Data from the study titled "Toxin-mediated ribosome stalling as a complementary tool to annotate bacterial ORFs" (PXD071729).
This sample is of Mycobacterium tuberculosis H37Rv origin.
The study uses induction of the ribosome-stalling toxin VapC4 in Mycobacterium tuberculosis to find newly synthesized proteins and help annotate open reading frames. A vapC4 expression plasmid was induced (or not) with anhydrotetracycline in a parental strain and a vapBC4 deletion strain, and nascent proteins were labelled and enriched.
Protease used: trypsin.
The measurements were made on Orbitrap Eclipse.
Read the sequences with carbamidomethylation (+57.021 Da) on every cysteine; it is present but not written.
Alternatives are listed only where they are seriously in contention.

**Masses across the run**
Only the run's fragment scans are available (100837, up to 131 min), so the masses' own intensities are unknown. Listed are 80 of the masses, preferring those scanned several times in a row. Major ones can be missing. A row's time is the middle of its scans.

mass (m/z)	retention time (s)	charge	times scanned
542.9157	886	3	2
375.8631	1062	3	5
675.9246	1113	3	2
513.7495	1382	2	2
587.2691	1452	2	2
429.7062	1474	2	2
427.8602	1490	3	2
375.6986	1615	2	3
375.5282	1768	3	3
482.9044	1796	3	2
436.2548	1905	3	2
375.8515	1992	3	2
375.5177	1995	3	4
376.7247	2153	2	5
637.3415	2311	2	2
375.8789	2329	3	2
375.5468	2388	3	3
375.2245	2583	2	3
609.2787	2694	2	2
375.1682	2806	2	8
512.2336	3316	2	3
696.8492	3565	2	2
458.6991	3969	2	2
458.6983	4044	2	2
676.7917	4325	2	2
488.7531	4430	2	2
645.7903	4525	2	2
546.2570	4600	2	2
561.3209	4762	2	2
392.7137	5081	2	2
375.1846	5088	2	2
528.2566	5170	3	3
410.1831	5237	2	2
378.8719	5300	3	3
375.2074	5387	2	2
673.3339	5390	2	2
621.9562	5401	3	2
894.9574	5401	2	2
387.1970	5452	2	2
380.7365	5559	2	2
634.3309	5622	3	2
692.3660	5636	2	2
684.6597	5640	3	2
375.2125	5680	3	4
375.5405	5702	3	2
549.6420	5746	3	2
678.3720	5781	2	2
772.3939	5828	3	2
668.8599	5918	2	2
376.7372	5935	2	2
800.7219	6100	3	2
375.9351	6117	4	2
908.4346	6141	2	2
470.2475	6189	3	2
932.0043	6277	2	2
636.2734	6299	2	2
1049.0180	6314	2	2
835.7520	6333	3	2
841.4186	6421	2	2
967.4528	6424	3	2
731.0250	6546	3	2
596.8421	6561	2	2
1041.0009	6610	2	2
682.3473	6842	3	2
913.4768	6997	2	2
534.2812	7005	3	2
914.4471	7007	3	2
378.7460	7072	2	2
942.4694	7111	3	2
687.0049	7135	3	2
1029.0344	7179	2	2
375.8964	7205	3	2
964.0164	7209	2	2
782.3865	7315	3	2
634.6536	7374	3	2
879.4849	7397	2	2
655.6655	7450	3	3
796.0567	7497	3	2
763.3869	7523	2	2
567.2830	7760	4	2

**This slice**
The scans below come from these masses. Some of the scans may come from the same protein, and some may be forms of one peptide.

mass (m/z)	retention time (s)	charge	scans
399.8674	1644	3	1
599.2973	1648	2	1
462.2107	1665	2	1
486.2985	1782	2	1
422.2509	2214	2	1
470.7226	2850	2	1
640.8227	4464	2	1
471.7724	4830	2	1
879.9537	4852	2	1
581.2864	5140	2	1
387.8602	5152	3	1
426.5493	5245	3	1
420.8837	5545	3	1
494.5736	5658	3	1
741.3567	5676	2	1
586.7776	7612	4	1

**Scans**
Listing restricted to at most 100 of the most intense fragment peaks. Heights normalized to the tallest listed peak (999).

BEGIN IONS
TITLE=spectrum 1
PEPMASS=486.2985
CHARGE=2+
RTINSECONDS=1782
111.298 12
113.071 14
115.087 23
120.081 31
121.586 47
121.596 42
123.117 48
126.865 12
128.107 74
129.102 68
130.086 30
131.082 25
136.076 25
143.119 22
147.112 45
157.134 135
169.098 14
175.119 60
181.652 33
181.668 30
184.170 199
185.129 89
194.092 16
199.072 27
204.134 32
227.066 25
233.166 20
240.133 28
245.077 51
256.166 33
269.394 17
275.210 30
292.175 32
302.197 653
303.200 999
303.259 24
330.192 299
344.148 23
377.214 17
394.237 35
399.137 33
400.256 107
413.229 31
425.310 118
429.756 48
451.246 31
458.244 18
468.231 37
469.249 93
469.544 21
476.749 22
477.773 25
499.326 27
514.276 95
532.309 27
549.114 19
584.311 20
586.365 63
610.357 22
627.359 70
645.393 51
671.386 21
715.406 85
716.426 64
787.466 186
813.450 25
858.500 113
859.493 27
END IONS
Best candidate: LAAALQEKK (0.99)
Labelled peaks:
129.10,y1-H2O
130.09,y1-NH3
147.11,y1
157.13,a2
185.13,b2
256.17,b3
275.21,y2
394.24,y7++
429.76,y8++
532.31,y4
645.39,y5
716.43,y6
787.47,y7
858.50,y8
Further peaks fit a co-eluting peptide: EDVLTHTR, 2+, precursor 485.75. Ions: y1 175.12, b2 245.08, b3 344.15, y3 413.23, y4 514.28, y5 627.36

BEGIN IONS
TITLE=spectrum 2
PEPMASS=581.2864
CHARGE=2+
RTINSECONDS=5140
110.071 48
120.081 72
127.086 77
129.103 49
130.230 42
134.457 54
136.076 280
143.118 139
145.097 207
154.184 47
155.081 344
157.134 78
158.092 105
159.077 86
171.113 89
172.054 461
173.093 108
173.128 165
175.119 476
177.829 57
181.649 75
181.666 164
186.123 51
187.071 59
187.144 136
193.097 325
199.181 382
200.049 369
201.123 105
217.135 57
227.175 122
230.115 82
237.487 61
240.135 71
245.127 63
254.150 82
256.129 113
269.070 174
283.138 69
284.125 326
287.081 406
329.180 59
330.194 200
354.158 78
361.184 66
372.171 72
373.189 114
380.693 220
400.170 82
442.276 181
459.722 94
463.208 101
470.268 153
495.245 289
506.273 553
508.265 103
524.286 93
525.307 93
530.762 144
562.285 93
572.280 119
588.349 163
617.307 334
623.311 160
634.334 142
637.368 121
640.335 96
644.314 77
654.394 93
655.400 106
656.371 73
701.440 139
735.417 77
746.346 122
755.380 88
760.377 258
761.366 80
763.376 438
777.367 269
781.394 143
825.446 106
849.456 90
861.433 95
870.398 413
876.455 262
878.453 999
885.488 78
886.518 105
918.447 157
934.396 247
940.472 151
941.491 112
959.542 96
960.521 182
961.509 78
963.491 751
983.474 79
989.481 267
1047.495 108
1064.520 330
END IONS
Best candidate: TAAGTHDYAVR (0.98)
Labelled peaks:
110.07,immonium H
136.08,immonium Y
145.10,a2
155.08,b2-H2O
158.09,y1-NH3
173.09,b2
175.12,y1
230.12,int AGT
283.14,b4-H2O
380.69,y6++
400.17,b8-H2O++
459.72,y8++
495.25,y9++
530.76,y10++
572.28,p-H2O++
623.31,y5
760.38,y6
861.43,y7
918.45,y8
989.48,y9

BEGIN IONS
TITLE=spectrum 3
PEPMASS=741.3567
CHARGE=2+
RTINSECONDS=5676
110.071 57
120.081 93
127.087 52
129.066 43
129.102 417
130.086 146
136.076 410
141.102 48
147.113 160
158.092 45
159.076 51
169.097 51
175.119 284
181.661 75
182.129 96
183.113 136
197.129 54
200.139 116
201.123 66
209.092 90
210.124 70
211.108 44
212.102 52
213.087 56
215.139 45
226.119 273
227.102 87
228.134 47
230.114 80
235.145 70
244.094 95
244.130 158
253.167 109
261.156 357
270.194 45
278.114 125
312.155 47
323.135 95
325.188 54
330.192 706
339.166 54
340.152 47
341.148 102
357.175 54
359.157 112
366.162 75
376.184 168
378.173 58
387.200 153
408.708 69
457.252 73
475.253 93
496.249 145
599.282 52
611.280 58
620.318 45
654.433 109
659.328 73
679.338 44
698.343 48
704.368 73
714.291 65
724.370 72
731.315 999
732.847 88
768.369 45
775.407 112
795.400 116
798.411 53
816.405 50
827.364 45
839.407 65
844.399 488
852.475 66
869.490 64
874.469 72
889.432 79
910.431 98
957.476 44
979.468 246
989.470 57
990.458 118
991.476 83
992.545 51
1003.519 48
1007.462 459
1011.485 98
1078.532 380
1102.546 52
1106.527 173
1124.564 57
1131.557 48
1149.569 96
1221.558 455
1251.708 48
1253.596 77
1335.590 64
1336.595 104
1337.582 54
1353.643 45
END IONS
Best candidate: LRGECDIYVDNK (0.99)
Labelled peaks:
129.10,y1-H2O
130.09,y1-NH3
136.08,immonium Y
147.11,y1
244.13,y2-NH3
253.17,b2-NH3
261.16,y2
270.19,b2
359.16,y3-NH3
366.16,b6++
376.18,y3
475.25,y4
611.28,b10++
714.29,b6-NH3
731.32,b6
732.85,p-NH3++
816.41,a7
827.36,b7-NH3
844.40,b7
979.47,a8
989.47,b8-H2O
1007.46,b8
1078.53,a9
1106.53,b9
1221.56,b10
1335.59,b11
1336.60,b11 isotope
Further peaks fit a co-eluting peptide: QVELTDAIDTYGR, 2+, precursor 740.87. Ions: y1 175.12, b2 228.13, b3 357.18, y4 496.25, y7 795.40, y8 910.43, y10 1124.56, y11 1253.60

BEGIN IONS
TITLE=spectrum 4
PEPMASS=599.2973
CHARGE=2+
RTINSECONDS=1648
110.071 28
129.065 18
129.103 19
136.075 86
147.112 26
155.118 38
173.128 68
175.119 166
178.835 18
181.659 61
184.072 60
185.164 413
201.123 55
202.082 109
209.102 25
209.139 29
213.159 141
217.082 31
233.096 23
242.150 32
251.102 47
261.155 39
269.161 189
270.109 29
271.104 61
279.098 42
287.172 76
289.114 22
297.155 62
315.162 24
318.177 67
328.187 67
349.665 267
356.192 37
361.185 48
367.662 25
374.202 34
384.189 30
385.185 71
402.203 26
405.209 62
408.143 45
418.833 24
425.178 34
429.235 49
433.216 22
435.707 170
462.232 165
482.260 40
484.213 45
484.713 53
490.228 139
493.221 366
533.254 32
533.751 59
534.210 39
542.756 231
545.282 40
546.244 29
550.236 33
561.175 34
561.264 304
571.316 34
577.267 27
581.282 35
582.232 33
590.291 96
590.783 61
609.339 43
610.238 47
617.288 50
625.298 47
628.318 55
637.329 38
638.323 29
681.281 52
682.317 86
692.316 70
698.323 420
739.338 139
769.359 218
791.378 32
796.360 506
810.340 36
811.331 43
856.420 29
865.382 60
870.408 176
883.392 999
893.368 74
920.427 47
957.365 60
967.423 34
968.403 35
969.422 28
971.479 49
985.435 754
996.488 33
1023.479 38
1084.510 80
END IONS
Best candidate: LVDTAHAEADR (0.99)
Labelled peaks:
110.07,immonium H
175.12,y1
185.16,a2
209.10,int AH
213.16,b2
217.08,int DT
328.19,b3
349.67,y6++
361.19,y3
385.19,y7++
425.18,int DTAH
429.24,b4
435.71,y8++
482.26,b5-H2O
484.21,y9-H2O++
484.71,y9-NH3++
490.23,y4
493.22,y9++
533.75,y10-H2O++
542.76,y10++
561.26,y5
590.29,p-H2O++
590.78,p-NH3++
609.34,a6
637.33,b6
698.32,y6
769.36,y7
870.41,y8
967.42,y9-H2O
968.40,y9-NH3
985.44,y9
1023.48,b10
1084.51,y10
Further peaks fit a co-eluting peptide: GGSISGGGYGSGGGK, 2+, precursor 599.28. Ions: y1 147.11, b3 202.08, y3 261.16, y4 318.18, y5 405.21, y6 462.23, y7 625.30, y8 682.32, y9 739.34, y10 796.36, y11 883.39

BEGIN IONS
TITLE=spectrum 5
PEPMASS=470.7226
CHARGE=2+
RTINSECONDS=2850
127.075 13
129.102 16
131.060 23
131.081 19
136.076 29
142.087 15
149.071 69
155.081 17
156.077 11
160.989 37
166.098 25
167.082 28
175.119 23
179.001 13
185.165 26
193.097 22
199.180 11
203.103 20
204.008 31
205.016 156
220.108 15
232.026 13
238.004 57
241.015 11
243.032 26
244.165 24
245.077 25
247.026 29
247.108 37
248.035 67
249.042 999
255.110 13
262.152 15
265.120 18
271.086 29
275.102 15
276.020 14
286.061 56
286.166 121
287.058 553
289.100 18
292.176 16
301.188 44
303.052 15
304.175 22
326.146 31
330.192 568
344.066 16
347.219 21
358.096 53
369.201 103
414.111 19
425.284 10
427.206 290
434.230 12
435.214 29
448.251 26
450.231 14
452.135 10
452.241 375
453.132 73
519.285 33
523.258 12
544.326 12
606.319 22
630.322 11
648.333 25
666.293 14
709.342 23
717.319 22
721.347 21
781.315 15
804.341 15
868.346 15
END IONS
Best candidate: EYEASVSR (0.90)
Labelled peaks:
136.08,immonium Y
175.12,y1
262.15,y2
265.12,a2
275.10,b2-H2O
448.25,y4
519.29,y5
630.32,y6-H2O
648.33,y6

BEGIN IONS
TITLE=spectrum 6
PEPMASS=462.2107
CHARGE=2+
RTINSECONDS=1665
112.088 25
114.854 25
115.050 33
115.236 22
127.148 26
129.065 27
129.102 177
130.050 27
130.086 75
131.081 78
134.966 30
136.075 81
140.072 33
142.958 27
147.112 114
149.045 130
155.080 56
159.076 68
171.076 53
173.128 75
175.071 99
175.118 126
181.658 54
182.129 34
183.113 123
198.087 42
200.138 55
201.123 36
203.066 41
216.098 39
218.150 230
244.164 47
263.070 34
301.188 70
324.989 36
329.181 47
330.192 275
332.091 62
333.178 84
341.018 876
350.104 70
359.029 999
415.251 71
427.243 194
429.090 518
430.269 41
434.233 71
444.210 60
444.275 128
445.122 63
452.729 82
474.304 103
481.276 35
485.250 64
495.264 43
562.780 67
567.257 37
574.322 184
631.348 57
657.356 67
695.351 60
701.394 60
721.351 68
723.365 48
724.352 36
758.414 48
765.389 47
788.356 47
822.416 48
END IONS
Best candidate: DSM(+15.99)LQDAK (0.99)
Labelled peaks:
129.10,y1-H2O
130.09,y1-NH3
147.11,y1
175.07,a2
200.14,y2-H2O
201.12,y2-NH3
203.07,b2
218.15,y2
332.09,b3-H2O
333.18,y3
350.10,b3
444.21,y4-NH3
574.32,y5
657.36,y6-CH4SO
721.35,y6

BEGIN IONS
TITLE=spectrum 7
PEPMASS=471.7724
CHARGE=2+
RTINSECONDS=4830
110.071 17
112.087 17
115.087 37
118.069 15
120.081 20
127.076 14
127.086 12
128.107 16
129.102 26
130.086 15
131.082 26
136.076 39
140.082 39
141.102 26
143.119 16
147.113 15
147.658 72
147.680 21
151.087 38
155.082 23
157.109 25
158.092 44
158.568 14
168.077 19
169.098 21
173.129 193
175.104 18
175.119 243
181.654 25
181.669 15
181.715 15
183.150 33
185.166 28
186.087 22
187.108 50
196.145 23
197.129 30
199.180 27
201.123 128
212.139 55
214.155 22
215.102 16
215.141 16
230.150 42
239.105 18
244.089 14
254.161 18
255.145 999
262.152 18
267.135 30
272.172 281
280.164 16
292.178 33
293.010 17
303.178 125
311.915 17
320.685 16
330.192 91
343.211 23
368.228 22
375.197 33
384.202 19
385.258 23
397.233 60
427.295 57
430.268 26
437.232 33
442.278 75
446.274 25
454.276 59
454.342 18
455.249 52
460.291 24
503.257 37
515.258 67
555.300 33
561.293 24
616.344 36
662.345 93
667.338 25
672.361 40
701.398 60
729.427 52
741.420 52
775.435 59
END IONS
Best candidate: SLGSGVGLPR (0.60)
Labelled peaks:
112.09,immonium R-NH3
157.11,y1-H2O
158.09,y1-NH3
173.13,a2
175.12,y1
201.12,b2
230.15,a3
254.16,y2-H2O
255.15,y2-NH3
272.17,y2
368.23,y3-NH3
385.26,y3
442.28,y4

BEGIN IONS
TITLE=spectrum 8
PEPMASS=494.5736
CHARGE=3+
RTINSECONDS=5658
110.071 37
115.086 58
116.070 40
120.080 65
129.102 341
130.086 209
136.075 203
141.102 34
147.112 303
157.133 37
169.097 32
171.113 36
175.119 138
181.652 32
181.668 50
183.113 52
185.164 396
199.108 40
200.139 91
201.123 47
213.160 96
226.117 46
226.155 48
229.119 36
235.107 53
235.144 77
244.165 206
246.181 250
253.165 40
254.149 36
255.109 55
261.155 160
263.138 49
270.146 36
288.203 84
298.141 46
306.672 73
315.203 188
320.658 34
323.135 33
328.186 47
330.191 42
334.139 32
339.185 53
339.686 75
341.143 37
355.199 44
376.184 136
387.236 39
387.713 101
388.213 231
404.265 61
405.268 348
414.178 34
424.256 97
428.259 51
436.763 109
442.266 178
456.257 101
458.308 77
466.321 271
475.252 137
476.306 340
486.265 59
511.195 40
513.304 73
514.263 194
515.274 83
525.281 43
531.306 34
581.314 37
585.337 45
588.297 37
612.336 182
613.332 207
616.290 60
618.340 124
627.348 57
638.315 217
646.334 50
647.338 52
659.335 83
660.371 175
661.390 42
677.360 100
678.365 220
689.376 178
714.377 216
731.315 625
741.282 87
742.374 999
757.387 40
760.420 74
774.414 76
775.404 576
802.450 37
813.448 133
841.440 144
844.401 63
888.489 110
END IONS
Same neutral mass as scan 3, in a different charge state and at about the same time. Shared peaks include scan 3's b6, b7, y1, y2, y3 and y4.
Best candidate: LRGECDIYVDNK (0.99)
Labelled peaks:
129.10,y1-H2O
130.09,y1-NH3
136.08,immonium Y
147.11,y1
253.17,b2-NH3
261.16,y2
376.18,y3
428.26,a4
456.26,b4
475.25,y4
588.30,a5
616.29,b5
638.32,y5
731.32,b6
844.40,b7
Further peaks fit a co-eluting peptide: VLDFAPTPK, 2+, precursor 494.28. Ions: b2 213.16, y2 244.17, b3 328.19, y4 442.27, y5 513.30, y6 660.37, y7 775.40, y8 888.49

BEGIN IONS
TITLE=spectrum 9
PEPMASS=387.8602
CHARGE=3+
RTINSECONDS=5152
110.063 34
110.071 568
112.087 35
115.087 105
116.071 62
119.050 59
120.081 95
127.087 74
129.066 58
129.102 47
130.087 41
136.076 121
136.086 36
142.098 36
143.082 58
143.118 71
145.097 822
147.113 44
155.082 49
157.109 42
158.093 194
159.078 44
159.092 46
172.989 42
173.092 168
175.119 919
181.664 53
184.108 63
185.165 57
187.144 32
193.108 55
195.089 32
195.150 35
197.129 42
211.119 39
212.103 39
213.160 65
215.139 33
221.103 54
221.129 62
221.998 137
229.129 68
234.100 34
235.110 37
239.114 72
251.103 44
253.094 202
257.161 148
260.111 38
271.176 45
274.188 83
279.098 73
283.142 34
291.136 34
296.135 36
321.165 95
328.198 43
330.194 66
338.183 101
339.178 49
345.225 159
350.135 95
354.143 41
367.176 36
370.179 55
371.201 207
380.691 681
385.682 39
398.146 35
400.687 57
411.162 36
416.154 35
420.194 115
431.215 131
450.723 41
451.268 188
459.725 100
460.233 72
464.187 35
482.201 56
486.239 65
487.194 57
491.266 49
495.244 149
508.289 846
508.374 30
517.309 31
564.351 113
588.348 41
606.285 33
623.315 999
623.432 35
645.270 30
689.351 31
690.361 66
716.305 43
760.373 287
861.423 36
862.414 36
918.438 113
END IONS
The same neutral mass as scan 2, in a different charge state and at about the same time. The peaks in common include that scan's y1, y5, y6, y6++, y7, y8, y8++ and y9++.
Best candidate: TAAGTHDYAVR (0.99)
Labelled peaks:
110.07,immonium H
112.09,immonium R-NH3
115.09,int AA-CO
129.07,int AG
136.08,immonium Y
143.08,int AA
145.10,a2
155.08,b2-H2O
157.11,y1-H2O
158.09,y1-NH3
159.08,int GT
173.09,b2
175.12,y1
211.12,int TH-CO
221.10,int TH-H2O
235.11,int YA
239.11,int TH
251.10,int DY-CO
253.09,int HD
257.16,y2-NH3
274.19,y2
279.10,int DY
283.14,b4-H2O
296.14,int GTH
328.20,y3-NH3
345.23,y3
350.14,int DYA
354.14,int THD
380.69,y6++
411.16,int GTHD
416.15,int HDY
431.22,y7++
450.72,y8-H2O++
459.73,y8++
486.24,y9-H2O++
487.19,int HDYA
491.27,y4-NH3
495.24,y9++
508.29,y4
606.29,y5-NH3
623.32,y5
760.37,y6
861.42,y7
918.44,y8

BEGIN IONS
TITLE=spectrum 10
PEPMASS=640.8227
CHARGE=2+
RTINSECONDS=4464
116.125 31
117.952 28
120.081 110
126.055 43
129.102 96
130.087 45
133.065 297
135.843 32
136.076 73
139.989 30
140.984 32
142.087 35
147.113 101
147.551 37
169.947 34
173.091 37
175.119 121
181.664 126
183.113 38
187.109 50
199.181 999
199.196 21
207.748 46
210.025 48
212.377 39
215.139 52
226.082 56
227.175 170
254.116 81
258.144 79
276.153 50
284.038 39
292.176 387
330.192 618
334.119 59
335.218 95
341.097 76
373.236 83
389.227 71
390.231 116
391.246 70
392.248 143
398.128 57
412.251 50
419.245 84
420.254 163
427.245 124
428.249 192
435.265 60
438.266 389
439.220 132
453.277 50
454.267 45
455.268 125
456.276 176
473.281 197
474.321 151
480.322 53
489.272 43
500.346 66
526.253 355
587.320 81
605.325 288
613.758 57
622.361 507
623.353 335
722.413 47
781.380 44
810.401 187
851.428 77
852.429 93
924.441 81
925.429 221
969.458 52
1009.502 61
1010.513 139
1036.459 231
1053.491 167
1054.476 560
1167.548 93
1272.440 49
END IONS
Best candidate: LIEN(+0.98)GNISYEK (0.99)
Labelled peaks:
129.10,y1-H2O
130.09,y1-NH3
136.08,immonium Y
147.11,y1
199.18,a2
227.18,b2
258.14,y2-H2O
276.15,y2
439.22,y3
526.25,y4
810.40,y7
925.43,y8
1036.46,y9-H2O
1054.48,y9
1167.55,y10

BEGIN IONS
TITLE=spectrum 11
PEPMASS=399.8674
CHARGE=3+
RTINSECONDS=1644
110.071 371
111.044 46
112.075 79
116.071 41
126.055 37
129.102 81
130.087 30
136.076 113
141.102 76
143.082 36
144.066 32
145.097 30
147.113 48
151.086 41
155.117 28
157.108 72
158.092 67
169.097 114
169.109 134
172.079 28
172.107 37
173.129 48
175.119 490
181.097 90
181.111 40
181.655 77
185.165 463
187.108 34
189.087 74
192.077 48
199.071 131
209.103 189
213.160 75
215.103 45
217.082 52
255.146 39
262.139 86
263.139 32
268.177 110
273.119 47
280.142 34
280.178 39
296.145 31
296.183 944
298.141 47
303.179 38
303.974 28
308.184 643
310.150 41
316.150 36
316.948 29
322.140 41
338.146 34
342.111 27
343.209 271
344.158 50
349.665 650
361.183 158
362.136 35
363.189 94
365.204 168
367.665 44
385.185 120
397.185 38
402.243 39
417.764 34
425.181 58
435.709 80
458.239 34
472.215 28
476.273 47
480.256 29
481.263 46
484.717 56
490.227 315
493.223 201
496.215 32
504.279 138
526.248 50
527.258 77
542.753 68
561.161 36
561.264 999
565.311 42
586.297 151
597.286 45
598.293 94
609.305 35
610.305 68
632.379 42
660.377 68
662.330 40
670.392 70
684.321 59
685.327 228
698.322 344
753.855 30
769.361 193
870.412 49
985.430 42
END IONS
Same neutral mass as scan 4, in a different charge state and at about the same time. Recurring here: scan 4's y6++, y7, y7++, y8, y8++, y9, y9++ and y10++.
Best candidate: LVDTAHAEADR (0.99)
Labelled peaks:
110.07,immonium H
157.11,y1-H2O
158.09,y1-NH3
175.12,y1
181.10,y3++
185.17,a2
187.11,int VD-CO
189.09,int DT-CO
199.07,int DT-H2O
209.10,int AH
213.16,b2
215.10,int VD
217.08,int DT
273.12,y2-NH3
280.14,int AHA
298.14,int VDT-H2O
310.15,int TAH
316.15,int VDT
338.15,int HAE
344.16,y3-NH3
349.67,y6++
361.18,y3
385.19,y7++
425.18,int DTAH
435.71,y8++
472.22,y4-H2O
484.72,y9-NH3++
490.23,y4
493.22,y9++
542.75,y10++
561.26,y5
698.32,y6
769.36,y7
870.41,y8
985.43,y9
Further peaks fit a co-eluting peptide: LSAYTDK, 2+, precursor 399.21. Ions: y1 147.11, y2 262.14, y3 363.19, y4 526.25, y5 597.29, y6 684.32

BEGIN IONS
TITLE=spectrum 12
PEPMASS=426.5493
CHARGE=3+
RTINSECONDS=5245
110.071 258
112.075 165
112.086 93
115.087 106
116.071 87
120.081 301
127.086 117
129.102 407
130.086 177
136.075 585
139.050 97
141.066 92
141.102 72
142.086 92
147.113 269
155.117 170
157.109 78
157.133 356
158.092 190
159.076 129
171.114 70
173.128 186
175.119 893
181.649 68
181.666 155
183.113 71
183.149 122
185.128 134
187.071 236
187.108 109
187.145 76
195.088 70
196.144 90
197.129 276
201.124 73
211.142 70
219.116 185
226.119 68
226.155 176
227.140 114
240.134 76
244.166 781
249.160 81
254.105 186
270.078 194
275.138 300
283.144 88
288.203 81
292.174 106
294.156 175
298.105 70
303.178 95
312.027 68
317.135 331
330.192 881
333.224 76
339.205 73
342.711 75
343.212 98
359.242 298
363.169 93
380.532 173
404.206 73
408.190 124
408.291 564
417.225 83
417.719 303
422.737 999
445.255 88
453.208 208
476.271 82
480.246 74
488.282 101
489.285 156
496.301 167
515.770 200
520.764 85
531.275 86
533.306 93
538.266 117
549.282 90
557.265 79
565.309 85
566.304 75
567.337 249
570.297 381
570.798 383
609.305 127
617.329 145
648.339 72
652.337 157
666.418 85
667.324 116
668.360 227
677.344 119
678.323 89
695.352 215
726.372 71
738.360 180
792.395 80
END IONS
Best candidate: M(+15.99)VADAREEAIR with an M+1 precursor (0.99)
Labelled peaks:
112.09,immonium R-NH3
157.11,y1-H2O
158.09,y1-NH3
175.12,y1
183.11,b2-CH4SO
219.12,a2
288.20,y2
359.24,y3
422.74,y7++
480.25,y8++
488.28,y4
515.77,y9++
565.31,y10++
617.33,y5

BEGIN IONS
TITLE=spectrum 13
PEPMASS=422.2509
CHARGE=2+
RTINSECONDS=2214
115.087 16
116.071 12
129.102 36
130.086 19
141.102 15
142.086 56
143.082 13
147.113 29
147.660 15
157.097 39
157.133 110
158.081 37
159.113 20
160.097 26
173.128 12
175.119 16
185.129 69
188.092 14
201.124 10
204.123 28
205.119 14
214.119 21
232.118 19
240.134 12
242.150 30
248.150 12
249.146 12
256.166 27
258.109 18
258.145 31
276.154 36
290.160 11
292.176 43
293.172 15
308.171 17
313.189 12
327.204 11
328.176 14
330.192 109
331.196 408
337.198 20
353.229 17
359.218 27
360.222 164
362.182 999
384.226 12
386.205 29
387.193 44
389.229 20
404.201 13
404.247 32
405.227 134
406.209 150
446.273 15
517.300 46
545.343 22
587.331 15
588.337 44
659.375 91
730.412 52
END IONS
Against scan 1, the neutral mass is about 128.10 Da lighter. Recurring here: that scan's b2, b3 and y1. Shifted by that mass, divided by the ion's charge: scan 1's y5 to 517.30 (y4 here), y6 to 588.34 (y5 here), y7 to 659.38 (y6 here), y7++ to 330.19 (y6++ here), y8 to 730.41 (y7 here).
Best candidate: LAAALQEK (0.99)
Labelled peaks:
129.10,y1-H2O
130.09,y1-NH3
147.11,y1
157.13,a2
185.13,b2
214.12,int AAA
256.17,b3
258.15,y2-H2O
276.15,y2
313.19,int ALQ
327.20,b4
330.19,y6++
384.23,int AALQ
386.21,y3-H2O
387.19,y3-NH3
517.30,y4
588.34,y5
659.38,y6
730.41,y7

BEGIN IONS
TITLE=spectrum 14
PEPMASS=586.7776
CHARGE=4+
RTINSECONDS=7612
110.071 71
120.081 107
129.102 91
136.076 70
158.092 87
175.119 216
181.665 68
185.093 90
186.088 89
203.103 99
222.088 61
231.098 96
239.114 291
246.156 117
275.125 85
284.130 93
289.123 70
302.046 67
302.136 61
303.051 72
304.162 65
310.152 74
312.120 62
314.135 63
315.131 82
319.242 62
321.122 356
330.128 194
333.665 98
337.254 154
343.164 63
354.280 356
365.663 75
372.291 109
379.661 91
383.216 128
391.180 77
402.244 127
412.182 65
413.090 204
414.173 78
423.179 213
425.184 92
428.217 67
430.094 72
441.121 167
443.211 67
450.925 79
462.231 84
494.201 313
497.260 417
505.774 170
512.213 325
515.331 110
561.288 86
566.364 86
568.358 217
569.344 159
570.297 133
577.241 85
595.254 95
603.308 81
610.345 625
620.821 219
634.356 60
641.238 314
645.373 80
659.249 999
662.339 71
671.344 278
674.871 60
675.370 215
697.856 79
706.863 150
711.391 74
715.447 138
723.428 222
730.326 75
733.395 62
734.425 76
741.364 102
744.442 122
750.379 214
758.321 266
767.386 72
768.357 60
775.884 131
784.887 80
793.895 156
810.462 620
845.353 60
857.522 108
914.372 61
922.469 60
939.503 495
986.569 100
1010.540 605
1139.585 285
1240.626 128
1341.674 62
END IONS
Best candidate: THADSM(+15.99)VSSATTEAESILNHAR (0.99)
Labelled peaks:
110.07,immonium H
158.09,y1-NH3
175.12,y1
185.09,int TT-H2O
203.10,int TT
231.10,int TE
239.11,b2
246.16,y2
302.14,int TEA
310.15,b3
321.12,b6-H2O++
330.13,b6++
379.66,b7++
383.22,y3
414.17,b8-H2O++
423.18,b8++
425.18,b4
494.20,b5-H2O
497.26,y4
505.77,y9++
512.21,b5
561.29,y10-H2O++
570.30,y10++
610.35,y5
620.82,y11++
641.24,b6-H2O
659.25,b6
662.34,y12-H2O++
671.34,y12++
697.86,y13-H2O++
706.86,y13++
723.43,y6
730.33,a7
750.38,y14++
758.32,b7
784.89,y15-H2O++
793.90,y15++
810.46,y7
845.35,b8
914.37,b9-H2O
922.47,y8-NH3
939.50,y8
1010.54,y9
1139.59,y10
1240.63,y11
1341.67,y12

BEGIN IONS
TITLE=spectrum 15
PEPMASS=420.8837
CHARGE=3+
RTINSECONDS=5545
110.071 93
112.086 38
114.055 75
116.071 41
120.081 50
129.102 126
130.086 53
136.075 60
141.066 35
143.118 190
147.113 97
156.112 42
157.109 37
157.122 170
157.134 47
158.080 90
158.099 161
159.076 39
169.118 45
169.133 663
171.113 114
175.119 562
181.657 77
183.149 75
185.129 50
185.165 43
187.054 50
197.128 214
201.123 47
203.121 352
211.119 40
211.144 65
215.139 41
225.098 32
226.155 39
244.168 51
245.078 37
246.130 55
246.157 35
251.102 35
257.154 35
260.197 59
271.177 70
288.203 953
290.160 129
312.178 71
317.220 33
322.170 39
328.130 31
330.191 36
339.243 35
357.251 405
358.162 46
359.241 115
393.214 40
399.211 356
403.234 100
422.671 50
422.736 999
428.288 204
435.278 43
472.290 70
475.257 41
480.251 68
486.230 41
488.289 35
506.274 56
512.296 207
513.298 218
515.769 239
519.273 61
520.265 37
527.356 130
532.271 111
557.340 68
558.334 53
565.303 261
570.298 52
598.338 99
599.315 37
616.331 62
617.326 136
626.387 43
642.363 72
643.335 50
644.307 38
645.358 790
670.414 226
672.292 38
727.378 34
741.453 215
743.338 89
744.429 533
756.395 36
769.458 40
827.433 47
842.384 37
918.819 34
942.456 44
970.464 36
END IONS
Best candidate: MVADAREEAIR (0.99)
Labelled peaks:
112.09,immonium R-NH3
157.11,y1-H2O
175.12,y1
203.12,a2
271.18,y2-NH3
288.20,y2
359.24,y3
422.74,y7++
480.25,y8++
486.23,int AREE
488.29,y4
515.77,y9++
565.30,y10++
599.32,y5-H2O
617.33,y5
756.40,y6-NH3
827.43,y7-NH3
Further peaks fit a co-eluting peptide: VALEAPLK, 2+, precursor 420.76. Ions: y1 147.11, b2 171.11, y2 260.20, y3 357.25, y4 428.29, y6 670.41, y7 741.45

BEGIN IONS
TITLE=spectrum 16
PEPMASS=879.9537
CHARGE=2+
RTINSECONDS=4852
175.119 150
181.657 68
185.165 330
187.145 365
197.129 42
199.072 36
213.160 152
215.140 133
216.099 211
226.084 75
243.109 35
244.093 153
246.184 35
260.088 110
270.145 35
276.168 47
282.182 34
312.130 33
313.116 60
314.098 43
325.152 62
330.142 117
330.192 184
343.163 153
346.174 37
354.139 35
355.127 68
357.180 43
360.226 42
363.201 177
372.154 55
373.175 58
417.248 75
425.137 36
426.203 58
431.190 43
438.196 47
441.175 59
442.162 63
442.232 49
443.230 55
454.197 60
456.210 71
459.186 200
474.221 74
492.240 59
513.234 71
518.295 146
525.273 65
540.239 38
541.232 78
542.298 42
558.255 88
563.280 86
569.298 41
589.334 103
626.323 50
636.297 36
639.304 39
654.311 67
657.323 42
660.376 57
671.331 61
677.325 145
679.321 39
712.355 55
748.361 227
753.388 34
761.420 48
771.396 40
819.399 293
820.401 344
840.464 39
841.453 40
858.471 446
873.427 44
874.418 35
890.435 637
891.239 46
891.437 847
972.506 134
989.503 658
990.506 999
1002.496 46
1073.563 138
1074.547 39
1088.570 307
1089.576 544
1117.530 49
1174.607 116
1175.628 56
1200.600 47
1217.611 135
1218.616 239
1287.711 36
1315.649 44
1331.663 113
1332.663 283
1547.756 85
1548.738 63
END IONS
Best candidate: LVSQNEVVAAANAESTR (0.99)
Labelled peaks:
175.12,y1
185.17,a2
213.16,b2
276.17,y2
282.18,b3-H2O
312.13,int SQN-H2O
325.15,int NEV-H2O
330.14,int SQN
343.16,int NEV
346.17,y3-NH3
354.14,int QNE-H2O
363.20,y3
372.15,int QNE
442.23,int NEVV
459.19,int SQNE
492.24,y4
525.27,b5-NH3
542.30,b5
563.28,y5
654.31,b6-NH3
657.32,y13-H2O++
671.33,b6
677.33,y6
748.36,y7
753.39,b7-NH3
819.40,y8
890.44,y9
989.50,y10
1088.57,y11
1200.60,y12-NH3
1217.61,y12
1331.66,y13

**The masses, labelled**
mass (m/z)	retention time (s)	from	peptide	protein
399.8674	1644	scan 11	LVDTAHAEADR	Rv2927c
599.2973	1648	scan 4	LVDTAHAEADR	Rv2927c
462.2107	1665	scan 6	DSM(+15.99)LQDAK	Rv2927c
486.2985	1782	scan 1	LAAALQEKK	rplJ
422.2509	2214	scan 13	LAAALQEK	rplJ
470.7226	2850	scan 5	EYEASVSR	Rv2927c
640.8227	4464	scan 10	LIEN(+0.98)GNISYEK	Rv2927c
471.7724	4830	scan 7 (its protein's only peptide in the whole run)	SLGSGVGLPR (uncertain)	Uncharacterized protein (A0A916LCL4), if the peptide is right (rests on one peptide)
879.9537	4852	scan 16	LVSQNEVVAAANAESTR	Rv2927c
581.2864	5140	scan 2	TAAGTHDYAVR	Rv2927c
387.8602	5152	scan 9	TAAGTHDYAVR	Rv2927c
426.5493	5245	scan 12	M(+15.99)VADAREEAIR with an M+1 precursor	Rv2927c
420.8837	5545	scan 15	MVADAREEAIR	Rv2927c
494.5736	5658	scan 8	LRGECDIYVDNK	Rv2927c
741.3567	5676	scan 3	LRGECDIYVDNK	Rv2927c
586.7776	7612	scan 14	THADSM(+15.99)VSSATTEAESILNHAR	Rv2927c

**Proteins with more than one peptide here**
- Scans 1 and 13: 2 peptides of Large ribosomal subunit protein uL10 (rplJ, P9WHE7). These scans cover residues 161-169 of its 178 residues.
- Scans 2, 3, 4, 5, 6, 8, 9, 10, 11, 12, 14, 15 and 16: 9 peptides of Uncharacterized protein Rv2927c (Rv2927c, P9WL15). These scans cover residues 60-89, 117-127, 135-142, 150-160, 172-211 and 235-245 of its 245 residues.